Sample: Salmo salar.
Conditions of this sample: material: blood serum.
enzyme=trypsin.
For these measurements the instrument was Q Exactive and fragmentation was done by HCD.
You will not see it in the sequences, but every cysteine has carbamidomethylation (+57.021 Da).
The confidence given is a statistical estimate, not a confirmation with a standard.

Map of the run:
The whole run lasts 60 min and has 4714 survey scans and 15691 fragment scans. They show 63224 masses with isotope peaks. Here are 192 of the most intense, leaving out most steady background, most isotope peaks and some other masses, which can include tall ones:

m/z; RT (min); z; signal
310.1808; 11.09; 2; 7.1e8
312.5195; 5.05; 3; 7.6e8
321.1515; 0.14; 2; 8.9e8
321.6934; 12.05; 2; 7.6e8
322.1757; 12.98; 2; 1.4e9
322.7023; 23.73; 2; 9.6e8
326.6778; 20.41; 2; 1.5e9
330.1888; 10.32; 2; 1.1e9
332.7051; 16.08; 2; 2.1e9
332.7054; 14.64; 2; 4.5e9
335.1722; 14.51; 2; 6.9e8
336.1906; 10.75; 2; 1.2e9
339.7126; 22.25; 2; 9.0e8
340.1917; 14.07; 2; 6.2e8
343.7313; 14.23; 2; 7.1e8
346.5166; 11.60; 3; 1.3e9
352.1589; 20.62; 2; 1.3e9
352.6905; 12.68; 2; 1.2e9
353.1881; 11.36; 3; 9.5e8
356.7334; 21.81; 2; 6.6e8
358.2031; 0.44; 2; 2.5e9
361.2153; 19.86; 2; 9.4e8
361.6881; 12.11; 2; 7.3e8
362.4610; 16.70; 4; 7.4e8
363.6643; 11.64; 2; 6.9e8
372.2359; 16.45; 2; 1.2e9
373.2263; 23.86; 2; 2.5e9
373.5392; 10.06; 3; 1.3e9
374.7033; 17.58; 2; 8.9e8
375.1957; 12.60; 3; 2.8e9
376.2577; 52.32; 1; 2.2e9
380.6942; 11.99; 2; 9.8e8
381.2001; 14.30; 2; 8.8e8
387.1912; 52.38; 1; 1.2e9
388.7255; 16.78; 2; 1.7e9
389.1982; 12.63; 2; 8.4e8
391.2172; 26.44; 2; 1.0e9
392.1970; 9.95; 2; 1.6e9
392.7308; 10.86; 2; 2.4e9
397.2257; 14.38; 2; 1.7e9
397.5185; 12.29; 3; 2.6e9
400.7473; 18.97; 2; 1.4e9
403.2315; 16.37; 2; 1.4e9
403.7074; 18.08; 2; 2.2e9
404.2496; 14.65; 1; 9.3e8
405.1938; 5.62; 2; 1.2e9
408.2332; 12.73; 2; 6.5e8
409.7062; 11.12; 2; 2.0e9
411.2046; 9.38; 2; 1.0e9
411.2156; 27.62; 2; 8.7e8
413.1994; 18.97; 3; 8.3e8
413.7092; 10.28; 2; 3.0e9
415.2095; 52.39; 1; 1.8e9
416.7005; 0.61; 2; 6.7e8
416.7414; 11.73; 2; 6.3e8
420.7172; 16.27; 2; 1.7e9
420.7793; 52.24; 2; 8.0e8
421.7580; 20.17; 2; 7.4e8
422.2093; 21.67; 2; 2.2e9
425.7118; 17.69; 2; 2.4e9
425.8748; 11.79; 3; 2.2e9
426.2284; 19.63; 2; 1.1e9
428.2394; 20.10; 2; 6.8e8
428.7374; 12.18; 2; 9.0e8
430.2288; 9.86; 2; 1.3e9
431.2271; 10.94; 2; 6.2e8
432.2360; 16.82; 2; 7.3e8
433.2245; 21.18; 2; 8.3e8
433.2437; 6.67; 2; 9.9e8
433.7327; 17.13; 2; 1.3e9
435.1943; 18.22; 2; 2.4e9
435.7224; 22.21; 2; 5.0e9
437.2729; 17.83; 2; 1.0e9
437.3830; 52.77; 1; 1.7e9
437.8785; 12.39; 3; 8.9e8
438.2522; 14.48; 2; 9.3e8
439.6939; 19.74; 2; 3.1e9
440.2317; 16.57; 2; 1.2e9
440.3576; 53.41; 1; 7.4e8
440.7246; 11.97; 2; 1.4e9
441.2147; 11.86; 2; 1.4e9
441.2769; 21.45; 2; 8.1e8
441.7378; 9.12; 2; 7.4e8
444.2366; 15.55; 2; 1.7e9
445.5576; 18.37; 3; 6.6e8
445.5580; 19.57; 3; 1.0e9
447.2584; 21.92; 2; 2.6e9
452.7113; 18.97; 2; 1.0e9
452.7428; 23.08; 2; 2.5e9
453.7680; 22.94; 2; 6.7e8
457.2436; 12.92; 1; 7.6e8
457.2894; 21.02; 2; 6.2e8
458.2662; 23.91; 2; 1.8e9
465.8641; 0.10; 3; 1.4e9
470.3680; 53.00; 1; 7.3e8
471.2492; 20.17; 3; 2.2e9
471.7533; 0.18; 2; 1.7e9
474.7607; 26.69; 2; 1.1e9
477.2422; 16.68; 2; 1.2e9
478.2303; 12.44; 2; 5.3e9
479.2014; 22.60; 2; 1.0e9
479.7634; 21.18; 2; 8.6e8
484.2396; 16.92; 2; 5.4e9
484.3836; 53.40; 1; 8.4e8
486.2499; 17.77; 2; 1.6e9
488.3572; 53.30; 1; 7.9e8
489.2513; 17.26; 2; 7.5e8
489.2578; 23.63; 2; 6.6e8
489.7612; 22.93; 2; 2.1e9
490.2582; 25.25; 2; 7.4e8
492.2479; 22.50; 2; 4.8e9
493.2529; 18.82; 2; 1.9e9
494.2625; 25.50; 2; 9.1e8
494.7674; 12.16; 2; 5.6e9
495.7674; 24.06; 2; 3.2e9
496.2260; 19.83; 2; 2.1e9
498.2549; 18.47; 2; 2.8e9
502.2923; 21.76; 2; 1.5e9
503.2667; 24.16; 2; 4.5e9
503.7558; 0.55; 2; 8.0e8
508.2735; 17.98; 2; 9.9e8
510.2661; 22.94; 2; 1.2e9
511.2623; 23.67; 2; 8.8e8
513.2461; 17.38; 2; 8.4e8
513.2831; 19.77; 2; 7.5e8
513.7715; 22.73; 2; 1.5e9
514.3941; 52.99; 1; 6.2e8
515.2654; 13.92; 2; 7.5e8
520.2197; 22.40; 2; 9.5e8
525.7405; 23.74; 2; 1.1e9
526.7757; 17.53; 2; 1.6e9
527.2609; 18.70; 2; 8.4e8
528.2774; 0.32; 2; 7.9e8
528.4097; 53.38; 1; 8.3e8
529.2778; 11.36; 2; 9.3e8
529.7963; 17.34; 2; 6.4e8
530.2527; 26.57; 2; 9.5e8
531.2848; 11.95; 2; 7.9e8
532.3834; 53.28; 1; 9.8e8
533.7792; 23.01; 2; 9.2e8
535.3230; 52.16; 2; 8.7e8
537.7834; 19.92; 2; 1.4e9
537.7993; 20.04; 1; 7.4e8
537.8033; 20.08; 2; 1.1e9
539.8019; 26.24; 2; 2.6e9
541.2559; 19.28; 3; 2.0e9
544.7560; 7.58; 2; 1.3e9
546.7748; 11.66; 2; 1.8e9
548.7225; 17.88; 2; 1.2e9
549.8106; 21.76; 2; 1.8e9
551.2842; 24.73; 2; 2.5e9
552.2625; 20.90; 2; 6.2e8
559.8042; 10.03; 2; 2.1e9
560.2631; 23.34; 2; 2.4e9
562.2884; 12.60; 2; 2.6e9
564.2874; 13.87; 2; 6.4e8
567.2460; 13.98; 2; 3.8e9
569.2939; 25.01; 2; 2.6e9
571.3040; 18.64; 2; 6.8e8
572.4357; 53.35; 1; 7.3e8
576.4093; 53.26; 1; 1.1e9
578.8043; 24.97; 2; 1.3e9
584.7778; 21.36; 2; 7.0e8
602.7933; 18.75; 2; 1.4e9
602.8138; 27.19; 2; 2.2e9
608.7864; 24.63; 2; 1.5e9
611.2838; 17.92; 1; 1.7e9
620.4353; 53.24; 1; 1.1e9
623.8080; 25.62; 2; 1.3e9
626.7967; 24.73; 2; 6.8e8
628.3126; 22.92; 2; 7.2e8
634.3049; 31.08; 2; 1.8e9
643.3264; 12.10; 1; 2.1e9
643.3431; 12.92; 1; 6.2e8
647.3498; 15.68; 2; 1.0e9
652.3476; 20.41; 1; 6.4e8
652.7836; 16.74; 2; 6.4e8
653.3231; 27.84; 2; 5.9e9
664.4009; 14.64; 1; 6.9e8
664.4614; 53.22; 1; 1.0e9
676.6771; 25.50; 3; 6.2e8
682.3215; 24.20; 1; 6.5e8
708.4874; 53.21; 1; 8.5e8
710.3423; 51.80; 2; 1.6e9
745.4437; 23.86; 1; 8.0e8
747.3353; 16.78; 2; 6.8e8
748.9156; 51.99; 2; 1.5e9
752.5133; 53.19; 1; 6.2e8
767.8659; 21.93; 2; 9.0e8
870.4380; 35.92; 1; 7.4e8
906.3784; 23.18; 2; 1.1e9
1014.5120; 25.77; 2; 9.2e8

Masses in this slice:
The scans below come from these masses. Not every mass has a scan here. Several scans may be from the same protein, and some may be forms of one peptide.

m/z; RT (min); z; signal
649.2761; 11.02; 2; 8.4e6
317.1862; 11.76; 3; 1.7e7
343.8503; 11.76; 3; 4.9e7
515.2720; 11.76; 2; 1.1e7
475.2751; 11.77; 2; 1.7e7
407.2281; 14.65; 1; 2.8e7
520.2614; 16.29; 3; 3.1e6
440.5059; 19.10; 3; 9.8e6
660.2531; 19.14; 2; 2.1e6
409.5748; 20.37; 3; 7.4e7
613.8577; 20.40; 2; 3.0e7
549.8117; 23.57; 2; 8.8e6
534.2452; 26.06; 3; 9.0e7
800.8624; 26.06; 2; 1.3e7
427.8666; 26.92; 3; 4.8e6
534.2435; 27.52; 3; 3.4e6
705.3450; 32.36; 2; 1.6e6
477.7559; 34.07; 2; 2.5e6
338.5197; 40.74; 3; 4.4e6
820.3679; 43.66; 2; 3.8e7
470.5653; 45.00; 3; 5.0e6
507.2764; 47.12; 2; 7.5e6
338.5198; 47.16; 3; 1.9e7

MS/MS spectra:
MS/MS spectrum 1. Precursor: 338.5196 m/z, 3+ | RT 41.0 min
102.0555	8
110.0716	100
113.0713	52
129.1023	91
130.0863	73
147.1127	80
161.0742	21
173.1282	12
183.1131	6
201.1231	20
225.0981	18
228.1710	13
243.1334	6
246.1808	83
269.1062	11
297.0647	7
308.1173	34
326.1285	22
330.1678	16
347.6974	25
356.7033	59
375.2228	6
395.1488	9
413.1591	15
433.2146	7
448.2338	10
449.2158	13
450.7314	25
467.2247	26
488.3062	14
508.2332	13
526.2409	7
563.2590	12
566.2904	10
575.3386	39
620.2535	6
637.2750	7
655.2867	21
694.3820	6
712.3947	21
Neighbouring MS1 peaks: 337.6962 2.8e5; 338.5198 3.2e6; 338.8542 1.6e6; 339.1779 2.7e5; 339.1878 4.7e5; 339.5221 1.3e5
Possible sequences:
1) LGMHSIEVK: 0.99
Source protein: Complement C3 (LOC106595495, A0A1S3QRL5)
Matched peaks:
- 110.0716: imm(H)
- 129.1023: y1-H2O
- 246.1808: y2
- 147.1127: y1
- 130.0863: y1-NH3
- 356.7033: y6 2+
- 575.3386: y5
- 467.2247: int HSIE
- 347.6974: y6-H2O 2+
- 450.7314: y8 2+
- 326.1285: int GMH
- 712.3947: y6
- 201.1231: int SI
- 225.0981: int HS
- 330.1678: int SIE
- 413.1591: int GMHS
- 488.3062: y4
- 228.1710: y2-H2O
- 508.2332: b5-H2O
- 173.1282: int SI-CO
- 269.1062: int MH
- 102.0555: imm(E)
- 526.2409: b5
- 183.1131: int SI-H2O
- 375.2228: y3
- 694.3820: y6-H2O
- 243.1334: int IE

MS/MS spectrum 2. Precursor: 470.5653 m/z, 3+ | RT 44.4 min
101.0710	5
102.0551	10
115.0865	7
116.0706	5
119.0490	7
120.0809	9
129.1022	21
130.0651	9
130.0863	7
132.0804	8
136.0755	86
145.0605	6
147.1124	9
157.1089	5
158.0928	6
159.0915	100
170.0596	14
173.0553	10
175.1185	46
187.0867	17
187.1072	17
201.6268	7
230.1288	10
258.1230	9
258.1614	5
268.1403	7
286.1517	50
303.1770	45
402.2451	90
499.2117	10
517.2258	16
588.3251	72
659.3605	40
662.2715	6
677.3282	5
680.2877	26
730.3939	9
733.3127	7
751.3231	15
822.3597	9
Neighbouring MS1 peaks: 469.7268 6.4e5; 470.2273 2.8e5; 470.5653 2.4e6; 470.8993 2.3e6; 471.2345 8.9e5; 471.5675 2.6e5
Possible sequences:
1) KEDGSYAAWVQR: 0.99
Source protein: Complement C3 (LOC106595495, A0A1S3QRL5)
Matched peaks:
- 159.0915: imm(W)
- 402.2451: y3
- 136.0755: imm(Y)
- 588.3251: y4
- 286.1517: y2-NH3
- 175.1185: y1
- 303.1770: y2
- 659.3605: y5
- 680.2877: b6
- 187.0867: b3 2+
- 517.2258: b5
- 751.3231: b7
- 173.0553: int DG
- 102.0551: imm(E)
- 230.1288: int AW-CO
- 499.2117: b5-H2O
- 258.1230: int AW
- 730.3939: y6
- 822.3597: b8
- 201.6268: y3 2+
- 733.3127: b7-H2O
- 158.0928: y1-NH3
- 145.0605: int GS
- 662.2715: b6-H2O
- 157.1089: y1-H2O
- 101.0710: imm(Q)

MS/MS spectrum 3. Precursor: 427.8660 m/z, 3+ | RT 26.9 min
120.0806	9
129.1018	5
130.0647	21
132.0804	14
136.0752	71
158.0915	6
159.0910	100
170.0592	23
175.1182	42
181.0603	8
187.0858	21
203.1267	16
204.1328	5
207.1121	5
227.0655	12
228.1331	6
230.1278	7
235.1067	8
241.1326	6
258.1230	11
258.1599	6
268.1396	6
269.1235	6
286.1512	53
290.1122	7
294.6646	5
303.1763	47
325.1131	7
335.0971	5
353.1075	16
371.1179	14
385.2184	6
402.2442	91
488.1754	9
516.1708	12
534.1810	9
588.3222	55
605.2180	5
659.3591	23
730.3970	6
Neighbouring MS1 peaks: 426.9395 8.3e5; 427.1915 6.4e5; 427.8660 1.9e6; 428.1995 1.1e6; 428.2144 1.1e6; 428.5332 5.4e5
Relative to scan 2, the neutral mass is about 128.10 Da lighter. The peaks in common include scan 2's y1, y2, y3, y4, y5 and y6.
Possible sequences:
1) EDGSYAAWVQR: 0.99
Source protein: Complement C3 (LOC106595495, A0A1S3QRL5)
Matched peaks:
- 159.0910: imm(W)
- 402.2442: y3
- 136.0752: imm(Y)
- 588.3222: y4
- 286.1512: y2-NH3
- 303.1763: y2
- 175.1182: y1
- 659.3591: y5
- 371.1179: b4-H2O
- 227.0655: b2-H2O
- 258.1230: int AW
- 534.1810: b5-H2O
- 235.1067: int YA
- 230.1278: int AW-CO
- 158.0915: y1-NH3
- 228.1331: int VQ
- 730.3970: y6
- 385.2184: y3-NH3
- 605.2180: b6-H2O
- 207.1121: int YA-CO
- 294.6646: y4 2+

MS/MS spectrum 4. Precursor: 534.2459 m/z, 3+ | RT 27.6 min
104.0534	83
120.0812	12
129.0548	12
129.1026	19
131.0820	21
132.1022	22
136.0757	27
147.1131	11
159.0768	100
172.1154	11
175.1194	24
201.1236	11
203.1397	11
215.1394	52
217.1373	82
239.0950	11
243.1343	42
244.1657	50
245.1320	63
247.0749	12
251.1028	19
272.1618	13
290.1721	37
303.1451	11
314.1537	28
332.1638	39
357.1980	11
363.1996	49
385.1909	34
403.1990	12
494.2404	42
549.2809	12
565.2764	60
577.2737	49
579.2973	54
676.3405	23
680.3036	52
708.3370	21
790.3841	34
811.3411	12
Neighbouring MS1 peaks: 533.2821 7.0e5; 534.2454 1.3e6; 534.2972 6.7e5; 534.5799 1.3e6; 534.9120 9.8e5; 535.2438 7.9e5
Possible sequences:
1) YRQEVNMDAMSTR: 0.99
Source protein: Complement C3 (LOC106595495, A0A1S3QRL5)
Matched peaks:
- 104.0534: imm(M)
- 565.2764: y5
- 680.3036: y6
- 363.1996: y3
- 577.2737: b4
- 494.2404: y4
- 790.3841: b6
- 136.0757: imm(Y)
- 175.1194: y1
- 676.3405: b5
- 811.3411: y7
- 549.2809: a4
- 303.1451: b2-NH3

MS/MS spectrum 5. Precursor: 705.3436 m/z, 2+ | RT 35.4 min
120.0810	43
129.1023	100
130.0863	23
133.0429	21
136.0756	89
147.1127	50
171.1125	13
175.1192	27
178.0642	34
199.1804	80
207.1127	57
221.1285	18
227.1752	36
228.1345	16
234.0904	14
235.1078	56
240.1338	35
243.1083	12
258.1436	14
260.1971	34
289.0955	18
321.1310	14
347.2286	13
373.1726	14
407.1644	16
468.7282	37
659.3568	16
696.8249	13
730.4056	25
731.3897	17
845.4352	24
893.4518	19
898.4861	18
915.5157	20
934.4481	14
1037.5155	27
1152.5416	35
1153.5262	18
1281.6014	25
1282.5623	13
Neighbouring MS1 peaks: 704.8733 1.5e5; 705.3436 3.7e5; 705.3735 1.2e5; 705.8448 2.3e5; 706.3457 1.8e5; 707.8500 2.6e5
The same neutral mass as scan 2, at another charge, but 9 min earlier. The peaks in common include that scan's y1, y5 and y6.
Possible sequences:
1) KEDGSYAAWVQR: 0.99
Source protein: Complement C3 (LOC106595495, A0A1S3QRL5)
Matched peaks:
- 136.0756: imm(Y)
- 1152.5416: y10
- 240.1338: b2-H2O
- 175.1192: y1
- 1037.5155: y9
- 730.4056: y6
- 1281.6014: y11
- 893.4518: y7
- 659.3568: y5
- 373.1726: b3
- 258.1436: b2
- 696.8249: prec-NH3 2+

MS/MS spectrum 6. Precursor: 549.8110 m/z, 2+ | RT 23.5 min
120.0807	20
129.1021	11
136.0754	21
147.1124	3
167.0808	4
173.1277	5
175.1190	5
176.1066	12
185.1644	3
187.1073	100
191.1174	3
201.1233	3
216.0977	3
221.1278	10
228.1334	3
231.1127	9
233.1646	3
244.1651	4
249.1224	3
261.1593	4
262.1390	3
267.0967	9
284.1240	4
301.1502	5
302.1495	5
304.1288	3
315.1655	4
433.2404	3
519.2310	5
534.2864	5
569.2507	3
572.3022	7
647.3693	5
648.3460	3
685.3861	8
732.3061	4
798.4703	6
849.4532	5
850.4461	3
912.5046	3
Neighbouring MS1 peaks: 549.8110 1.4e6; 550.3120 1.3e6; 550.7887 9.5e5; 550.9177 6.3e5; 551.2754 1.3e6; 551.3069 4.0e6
Possible sequences:
1) KETNVLLNPA: 0.75
Source protein: Complement C3 (LOC106595495, A0A1S3QRL5), if the peptide is right
Matched peaks:
- 187.1073: y2
- 685.3861: b6
- 572.3022: b5
- 798.4703: b7
- 301.1502: y3
- 284.1240: y3-NH3
- 315.1655: int TNV
- 216.0977: int TN
- 912.5046: b8
- 228.1334: int LN

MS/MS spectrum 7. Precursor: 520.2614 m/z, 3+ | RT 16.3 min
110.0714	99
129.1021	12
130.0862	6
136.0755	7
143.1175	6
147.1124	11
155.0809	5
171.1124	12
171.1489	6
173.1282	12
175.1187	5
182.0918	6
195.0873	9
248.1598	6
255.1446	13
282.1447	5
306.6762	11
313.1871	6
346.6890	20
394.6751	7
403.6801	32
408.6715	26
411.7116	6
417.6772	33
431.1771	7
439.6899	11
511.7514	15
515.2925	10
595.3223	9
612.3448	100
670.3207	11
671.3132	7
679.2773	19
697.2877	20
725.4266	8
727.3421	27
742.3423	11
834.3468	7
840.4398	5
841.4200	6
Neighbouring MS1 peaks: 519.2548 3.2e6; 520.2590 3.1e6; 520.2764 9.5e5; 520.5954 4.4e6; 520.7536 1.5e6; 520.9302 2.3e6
Possible sequences:
1) HGGEQTSHIPSGVPR: 0.90
Source protein: Complement C3 (LOC106595495, A0A1S3QRL5)
Matched peaks:
- 612.3448: y6
- 110.0714: imm(H)
- 417.6772: b8 2+
- 408.6715: b8-H2O 2+
- 697.2877: b7
- 679.2773: b7-H2O
- 255.1446: y2-NH3
- 306.6762: y6 2+
- 515.2925: y5
- 595.3223: y6-NH3
- 195.0873: b2
- 725.4266: y7
- 834.3468: b8
- 175.1187: y1

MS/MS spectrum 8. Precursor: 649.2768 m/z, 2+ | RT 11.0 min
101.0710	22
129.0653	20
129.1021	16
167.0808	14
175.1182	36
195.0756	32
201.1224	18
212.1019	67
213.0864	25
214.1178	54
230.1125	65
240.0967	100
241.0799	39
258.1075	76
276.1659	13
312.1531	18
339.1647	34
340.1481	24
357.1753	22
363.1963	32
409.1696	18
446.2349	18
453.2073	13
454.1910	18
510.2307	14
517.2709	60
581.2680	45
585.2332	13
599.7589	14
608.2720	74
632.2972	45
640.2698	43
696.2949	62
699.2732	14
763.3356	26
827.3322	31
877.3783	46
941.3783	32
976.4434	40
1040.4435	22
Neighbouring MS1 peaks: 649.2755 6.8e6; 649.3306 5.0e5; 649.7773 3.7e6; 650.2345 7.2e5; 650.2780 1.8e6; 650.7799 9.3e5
Possible sequences:
1) QEVNMDAM[Oxidation]STR: 0.99
Source protein: Complement C3 (LOC106595495, A0A1S3QRL5)
Matched peaks:
- 240.0967: b2-H2O
- 258.1075: b2
- 230.1125: a2
- 696.2949: y6
- 517.2709: y5-CH4SO
- 214.1178: int VN
- 877.3783: y8-CH4SO
- 581.2680: y5
- 632.2972: y6-CH4SO
- 640.2698: prec-H2O 2+
- 976.4434: y9-CH4SO
- 241.0799: b2-NH3
- 175.1182: y1
- 339.1647: b3-H2O
- 941.3783: y8
- 363.1963: y3
- 827.3322: y7
- 763.3356: y7-CH4SO
- 340.1481: b3-NH3
- 1040.4435: y9
- 101.0710: a1
- 357.1753: b3
- 454.1910: b4-NH3
- 446.2349: y4-CH4SO
- 510.2307: y4
- 699.2732: b6-H2O
- 585.2332: b5-NH3
- 453.2073: b4-H2O
- 276.1659: y2

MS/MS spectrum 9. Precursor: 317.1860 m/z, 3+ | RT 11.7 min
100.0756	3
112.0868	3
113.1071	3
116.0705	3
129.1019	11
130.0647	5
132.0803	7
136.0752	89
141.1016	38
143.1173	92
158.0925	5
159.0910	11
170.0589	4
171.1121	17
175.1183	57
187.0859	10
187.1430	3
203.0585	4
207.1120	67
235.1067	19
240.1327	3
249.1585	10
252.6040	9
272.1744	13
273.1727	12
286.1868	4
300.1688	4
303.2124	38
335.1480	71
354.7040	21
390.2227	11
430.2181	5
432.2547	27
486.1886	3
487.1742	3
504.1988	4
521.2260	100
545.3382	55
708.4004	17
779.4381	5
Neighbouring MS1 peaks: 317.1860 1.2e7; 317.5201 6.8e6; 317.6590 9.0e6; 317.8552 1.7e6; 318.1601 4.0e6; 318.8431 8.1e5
Possible sequences:
1) AVAYLEKR: 0.99
Source protein: Complement C3 (LOC106595495, A0A1S3QRL5)
Matched peaks:
- 143.1173: a2
- 136.0752: imm(Y)
- 207.1120: int AY-CO
- 175.1183: y1
- 545.3382: y4
- 303.2124: y2
- 432.2547: y3
- 354.7040: y5 2+
- 235.1067: int AY
- 171.1121: b2
- 708.4004: y5
- 273.1727: y4 2+
- 390.2227: y6 2+
- 158.0925: y1-NH3
- 779.4381: y6
- 286.1868: y2-NH3
- 112.0868: imm(R-NH3)

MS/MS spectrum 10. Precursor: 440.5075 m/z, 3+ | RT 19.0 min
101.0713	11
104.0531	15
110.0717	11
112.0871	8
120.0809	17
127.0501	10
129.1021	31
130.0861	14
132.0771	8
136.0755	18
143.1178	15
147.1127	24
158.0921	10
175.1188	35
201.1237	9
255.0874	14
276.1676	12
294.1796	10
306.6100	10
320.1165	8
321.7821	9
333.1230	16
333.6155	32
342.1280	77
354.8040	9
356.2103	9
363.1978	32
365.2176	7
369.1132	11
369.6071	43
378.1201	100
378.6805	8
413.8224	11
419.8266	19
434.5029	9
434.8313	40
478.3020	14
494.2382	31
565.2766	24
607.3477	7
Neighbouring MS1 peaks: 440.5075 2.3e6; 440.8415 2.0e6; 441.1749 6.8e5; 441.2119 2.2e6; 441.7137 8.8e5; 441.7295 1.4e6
Relative to scan 8, this peptide measures about 21.96 Da heavier. The peaks in common include that scan's y1, y2 and y3.
Possible sequences:
1) QEVNMDAMSTR and a potassium ion in place of a proton (+37.956 Da), position not fixed by the fragments: 0.90
Source protein: Complement C3 (LOC106595495, A0A1S3QRL5)
Matched peaks:
- 434.8313: prec-NH3 3+
- 175.1188: y1
- 363.1978: y3
- 494.2382: y4
- 565.2766: y5
- 104.0531: imm(M)
- 276.1676: y2
- 101.0713: a1
- 158.0921: y1-NH3
- 434.5029: prec-H2O 3+
- 112.0871: imm(R-NH3)

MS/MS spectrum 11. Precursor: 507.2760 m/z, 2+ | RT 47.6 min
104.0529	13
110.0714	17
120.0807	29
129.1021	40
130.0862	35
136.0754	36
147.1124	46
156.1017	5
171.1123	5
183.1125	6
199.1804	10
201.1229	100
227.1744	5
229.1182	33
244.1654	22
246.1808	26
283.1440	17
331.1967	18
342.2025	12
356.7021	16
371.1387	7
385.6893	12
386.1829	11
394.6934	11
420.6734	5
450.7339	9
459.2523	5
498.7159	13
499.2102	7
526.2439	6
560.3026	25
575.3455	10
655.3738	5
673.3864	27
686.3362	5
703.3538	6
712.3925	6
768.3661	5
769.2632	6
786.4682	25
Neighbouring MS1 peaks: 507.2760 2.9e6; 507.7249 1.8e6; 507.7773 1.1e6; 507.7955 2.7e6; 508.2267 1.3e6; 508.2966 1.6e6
The same neutral mass as scan 1, at another charge, but 7 min later. Shared peaks include scan 1's b5, y1, y2, y5, y6, y6 2+ and y8 2+.
Possible sequences:
1) LGMHSIEVK: 0.99
Source protein: Complement C3 (LOC106595495, A0A1S3QRL5)
Matched peaks:
- 147.1124: y1
- 129.1021: y1-H2O
- 130.0862: y1-NH3
- 246.1808: y2
- 110.0714: imm(H)
- 356.7021: y6 2+
- 104.0529: imm(M)
- 342.2025: int IEV
- 575.3455: y5
- 450.7339: y8 2+
- 712.3925: y6
- 526.2439: b5
- 768.3661: b7
- 171.1123: b2

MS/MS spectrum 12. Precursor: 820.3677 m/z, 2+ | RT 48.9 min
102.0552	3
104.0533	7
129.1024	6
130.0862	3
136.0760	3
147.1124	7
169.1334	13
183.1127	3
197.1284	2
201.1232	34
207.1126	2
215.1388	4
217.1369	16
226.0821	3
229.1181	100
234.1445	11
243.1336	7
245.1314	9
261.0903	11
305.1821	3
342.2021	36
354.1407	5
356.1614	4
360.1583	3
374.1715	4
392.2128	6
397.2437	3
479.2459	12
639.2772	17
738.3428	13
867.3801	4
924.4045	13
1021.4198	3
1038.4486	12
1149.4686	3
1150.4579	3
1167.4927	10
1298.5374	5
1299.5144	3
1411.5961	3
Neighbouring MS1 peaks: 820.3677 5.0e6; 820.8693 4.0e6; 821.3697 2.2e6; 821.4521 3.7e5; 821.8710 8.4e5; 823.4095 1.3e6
Possible sequences:
1) VELMENGEVCSSASK: 0.99
Source protein: Complement C3 (LOC106595495, A0A1S3QRL5)
Matched peaks:
- 229.1181: b2
- 342.2021: b3
- 201.1232: a2
- 639.2772: y6
- 217.1369: int LM-CO
- 738.3428: y7
- 924.4045: y9
- 479.2459: y5
- 1038.4486: y10
- 234.1445: y2
- 261.0903: int ME
- 1167.4927: y11
- 245.1314: int LM
- 147.1124: y1
- 243.1336: int EL
- 104.0533: imm(M)
- 392.2128: y4
- 129.1024: y1-H2O
- 1298.5374: y12
- 867.3801: y8
- 374.1715: int ELM
- 215.1388: int EL-CO
- 356.1614: int ELM-H2O
- 1150.4579: y11-NH3
- 130.0862: y1-NH3
- 305.1821: y3
- 1021.4198: y10-NH3
- 102.0552: imm(E)

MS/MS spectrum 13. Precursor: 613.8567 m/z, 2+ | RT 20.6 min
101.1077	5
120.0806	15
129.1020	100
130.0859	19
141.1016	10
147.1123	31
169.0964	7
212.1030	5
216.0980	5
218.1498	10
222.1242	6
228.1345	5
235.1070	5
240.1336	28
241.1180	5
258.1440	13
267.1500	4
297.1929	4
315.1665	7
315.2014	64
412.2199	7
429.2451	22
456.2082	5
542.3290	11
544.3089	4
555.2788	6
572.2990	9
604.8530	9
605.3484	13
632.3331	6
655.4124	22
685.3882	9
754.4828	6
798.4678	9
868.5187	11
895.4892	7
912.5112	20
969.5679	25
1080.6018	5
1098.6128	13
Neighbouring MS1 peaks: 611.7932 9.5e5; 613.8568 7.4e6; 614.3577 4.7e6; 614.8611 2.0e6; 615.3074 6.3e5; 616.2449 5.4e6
Possible sequences:
1) KETNVLLNPAK: 0.99
Source protein: Complement C3 (LOC106595495, A0A1S3QRL5)
Matched peaks:
- 129.1020: y1-H2O
- 315.2014: y3
- 147.1123: y1
- 240.1336: b2-H2O
- 969.5679: y9
- 655.4124: y6
- 429.2451: y4
- 912.5112: b8
- 130.0859: y1-NH3
- 1098.6128: y10
- 258.1440: b2
- 605.3484: prec-NH3 2+
- 542.3290: y5
- 868.5187: y8
- 141.1016: int PA-CO
- 218.1498: y2
- 798.4678: b7
- 685.3882: b6
- 572.2990: b5
- 604.8530: prec-H2O 2+
- 895.4892: b8-NH3
- 169.0964: int PA
- 315.1665: int TNV
- 412.2199: y4-NH3
- 754.4828: y7
- 555.2788: b5-NH3
- 241.1180: b2-NH3
- 212.1030: int NP
- 216.0980: int TN
- 101.1077: a1
- 456.2082: b4-NH3
- 228.1345: int LN
- 1080.6018: b10
- 297.1929: y3-H2O
- 544.3089: a5

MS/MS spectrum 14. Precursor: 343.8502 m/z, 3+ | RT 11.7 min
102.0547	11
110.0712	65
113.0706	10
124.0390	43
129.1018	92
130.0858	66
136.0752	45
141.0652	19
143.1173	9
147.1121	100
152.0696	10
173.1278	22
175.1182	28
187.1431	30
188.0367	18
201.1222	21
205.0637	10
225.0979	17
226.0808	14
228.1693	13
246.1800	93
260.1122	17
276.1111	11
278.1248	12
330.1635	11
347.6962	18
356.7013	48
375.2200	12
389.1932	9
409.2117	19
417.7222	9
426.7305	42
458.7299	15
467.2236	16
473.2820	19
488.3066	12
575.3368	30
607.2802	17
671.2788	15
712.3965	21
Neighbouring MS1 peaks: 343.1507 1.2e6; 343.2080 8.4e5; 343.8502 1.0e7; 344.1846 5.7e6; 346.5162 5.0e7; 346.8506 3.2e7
Against scan 11, this peptide measures about 15.99 Da heavier. The peaks in common include scan 11's y1, y2, y5, y6 and y6 2+. Moved by the same mass, divided by the ion's charge: scan 11's y8 2+ to 458.7299.
Possible sequences:
1) LGM[Oxidation]HSIEVK: 0.99
Source protein: Complement C3 (LOC106595495, A0A1S3QRL5)
Matched peaks:
- 147.1121: y1
- 246.1800: y2
- 129.1018: y1-H2O
- 130.0858: y1-NH3
- 110.0712: imm(H)
- 356.7013: y6 2+
- 426.7305: y8-CH4SO 2+
- 575.3368: y5
- 173.1278: int SI-CO
- 712.3965: y6
- 201.1222: int SI
- 347.6962: y6-H2O 2+
- 225.0979: int HS
- 467.2236: int HSIE
- 458.7299: y8 2+
- 228.1693: y2-H2O
- 488.3066: y4
- 375.2200: y3
- 102.0547: imm(E)
- 330.1635: int SIE
- 205.0637: int GM[Oxidation]
- 143.1173: a2

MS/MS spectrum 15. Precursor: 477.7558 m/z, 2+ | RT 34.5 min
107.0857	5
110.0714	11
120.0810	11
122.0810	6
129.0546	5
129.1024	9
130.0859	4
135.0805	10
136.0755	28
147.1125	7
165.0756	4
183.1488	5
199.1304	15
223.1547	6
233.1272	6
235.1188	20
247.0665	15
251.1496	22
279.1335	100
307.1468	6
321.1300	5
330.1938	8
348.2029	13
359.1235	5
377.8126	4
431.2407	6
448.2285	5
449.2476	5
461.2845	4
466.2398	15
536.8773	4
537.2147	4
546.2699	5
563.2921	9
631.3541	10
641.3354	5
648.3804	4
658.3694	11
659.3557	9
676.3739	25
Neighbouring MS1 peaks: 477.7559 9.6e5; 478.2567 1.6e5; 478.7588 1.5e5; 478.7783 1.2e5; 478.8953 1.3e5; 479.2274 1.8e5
Possible sequences:
1) LPHLTNPY: 0.35
Source protein: Complement C3 (LOC106595495, A0A1S3QRL5), if the peptide is right
Matched peaks:
- 279.1335: y2
- 136.0755: imm(Y)
- 676.3739: b6
- 251.1496: int HL
- 235.1188: int PH
- 466.2398: int HLTN
- 348.2029: b3
- 658.3694: b6-H2O
- 110.0714: imm(H)
- 563.2921: int PHLTN
- 659.3557: b6-NH3
- 330.1938: b3-H2O
- 223.1547: int HL-CO
- 183.1488: a2
- 449.2476: int PHLT
- 461.2845: b4
- 648.3804: a6

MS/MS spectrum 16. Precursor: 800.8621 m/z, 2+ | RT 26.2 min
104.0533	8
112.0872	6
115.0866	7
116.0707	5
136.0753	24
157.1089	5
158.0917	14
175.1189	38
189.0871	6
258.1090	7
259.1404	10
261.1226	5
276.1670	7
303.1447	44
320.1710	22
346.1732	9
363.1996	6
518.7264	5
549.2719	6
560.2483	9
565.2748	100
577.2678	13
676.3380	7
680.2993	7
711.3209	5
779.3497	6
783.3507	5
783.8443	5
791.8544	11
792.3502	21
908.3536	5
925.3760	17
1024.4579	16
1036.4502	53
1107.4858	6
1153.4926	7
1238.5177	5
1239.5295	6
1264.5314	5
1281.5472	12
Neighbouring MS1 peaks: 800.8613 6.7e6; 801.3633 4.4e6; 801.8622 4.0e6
Same neutral mass as scan 4, at another charge. The peaks in common include that scan's b4, b5, y1, y3, y5 and y6.
Possible sequences:
1) YRQEVNMDAMSTR: 0.99
Source protein: Complement C3 (LOC106595495, A0A1S3QRL5)
Matched peaks:
- 565.2748: y5
- 1036.4502: b8
- 303.1447: b2-NH3
- 175.1189: y1
- 136.0753: imm(Y)
- 320.1710: b2
- 792.3502: prec-NH3 2+
- 925.3760: y8
- 1024.4579: y9
- 158.0917: y1-NH3
- 577.2678: b4
- 1281.5472: y11
- 791.8544: prec-H2O 2+
- 259.1404: y2-NH3
- 346.1732: y3-NH3
- 560.2483: b4-NH3
- 104.0533: imm(M)
- 258.1090: int QE
- 676.3380: b5
- 276.1670: y2
- 1153.4926: y10
- 680.2993: y6
- 363.1996: y3
- 112.0872: imm(R-NH3)
- 189.0871: int ST
- 1107.4858: b9
- 549.2719: a4
- 1239.5295: b10 13C
- 1264.5314: y11-NH3
- 1238.5177: b10
- 908.3536: y8-NH3
- 518.7264: b8 2+
- 157.1089: y1-H2O

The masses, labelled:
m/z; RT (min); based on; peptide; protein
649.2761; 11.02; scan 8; QEVNMDAM[Oxidation]STR; Complement C3 (A0A1S3QRL5)
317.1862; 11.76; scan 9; AVAYLEKR; Complement C3 (A0A1S3QRL5)
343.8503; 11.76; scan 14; LGM[Oxidation]HSIEVK; Complement C3 (A0A1S3QRL5)
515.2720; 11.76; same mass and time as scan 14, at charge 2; LGM[Oxidation]HSIEVK; Complement C3 (A0A1S3QRL5)
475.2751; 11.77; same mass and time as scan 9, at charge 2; AVAYLEKR; Complement C3 (A0A1S3QRL5)
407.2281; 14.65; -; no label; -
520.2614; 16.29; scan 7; HGGEQTSHIPSGVPR; Complement C3 (A0A1S3QRL5)
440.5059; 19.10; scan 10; QEVNMDAMSTR with a potassium ion in place of a proton (+37.956 Da); the site is not settled; Complement C3 (A0A1S3QRL5)
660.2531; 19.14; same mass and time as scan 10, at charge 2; QEVNMDAMSTR with a potassium ion in place of a proton (+37.956 Da); the site is not settled; Complement C3 (A0A1S3QRL5)
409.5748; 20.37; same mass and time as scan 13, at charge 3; KETNVLLNPAK; Complement C3 (A0A1S3QRL5)
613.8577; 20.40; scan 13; KETNVLLNPAK; Complement C3 (A0A1S3QRL5)
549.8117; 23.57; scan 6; KETNVLLNPA (uncertain); Complement C3 (A0A1S3QRL5), if the peptide is right
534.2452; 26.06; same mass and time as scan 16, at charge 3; YRQEVNMDAMSTR; Complement C3 (A0A1S3QRL5)
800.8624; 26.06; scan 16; YRQEVNMDAMSTR; Complement C3 (A0A1S3QRL5)
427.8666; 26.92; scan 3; EDGSYAAWVQR; Complement C3 (A0A1S3QRL5)
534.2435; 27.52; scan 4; YRQEVNMDAMSTR; Complement C3 (A0A1S3QRL5)
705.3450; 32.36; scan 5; KEDGSYAAWVQR; Complement C3 (A0A1S3QRL5)
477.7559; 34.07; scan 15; LPHLTNPY (only a guess); Complement C3 (A0A1S3QRL5), if the peptide is right
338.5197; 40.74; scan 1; LGMHSIEVK; Complement C3 (A0A1S3QRL5)
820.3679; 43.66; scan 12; VELMENGEVCSSASK; Complement C3 (A0A1S3QRL5)
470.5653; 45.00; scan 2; KEDGSYAAWVQR; Complement C3 (A0A1S3QRL5)
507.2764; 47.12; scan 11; LGMHSIEVK; Complement C3 (A0A1S3QRL5)
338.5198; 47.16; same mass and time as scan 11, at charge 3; LGMHSIEVK; Complement C3 (A0A1S3QRL5)

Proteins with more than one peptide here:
- Scans 1, 2, 3, 4, 5, 7, 8, 9, 10, 11, 12, 13, 14 and 16: 9 peptides of Complement C3 (LOC106595495, A0A1S3QRL5). These scans cover residues 868-882, 886-898, 909-917, 944-969, 1063-1074 and 1173-1180 of its 1664 residues. Scans 6 and 15 may belong here too.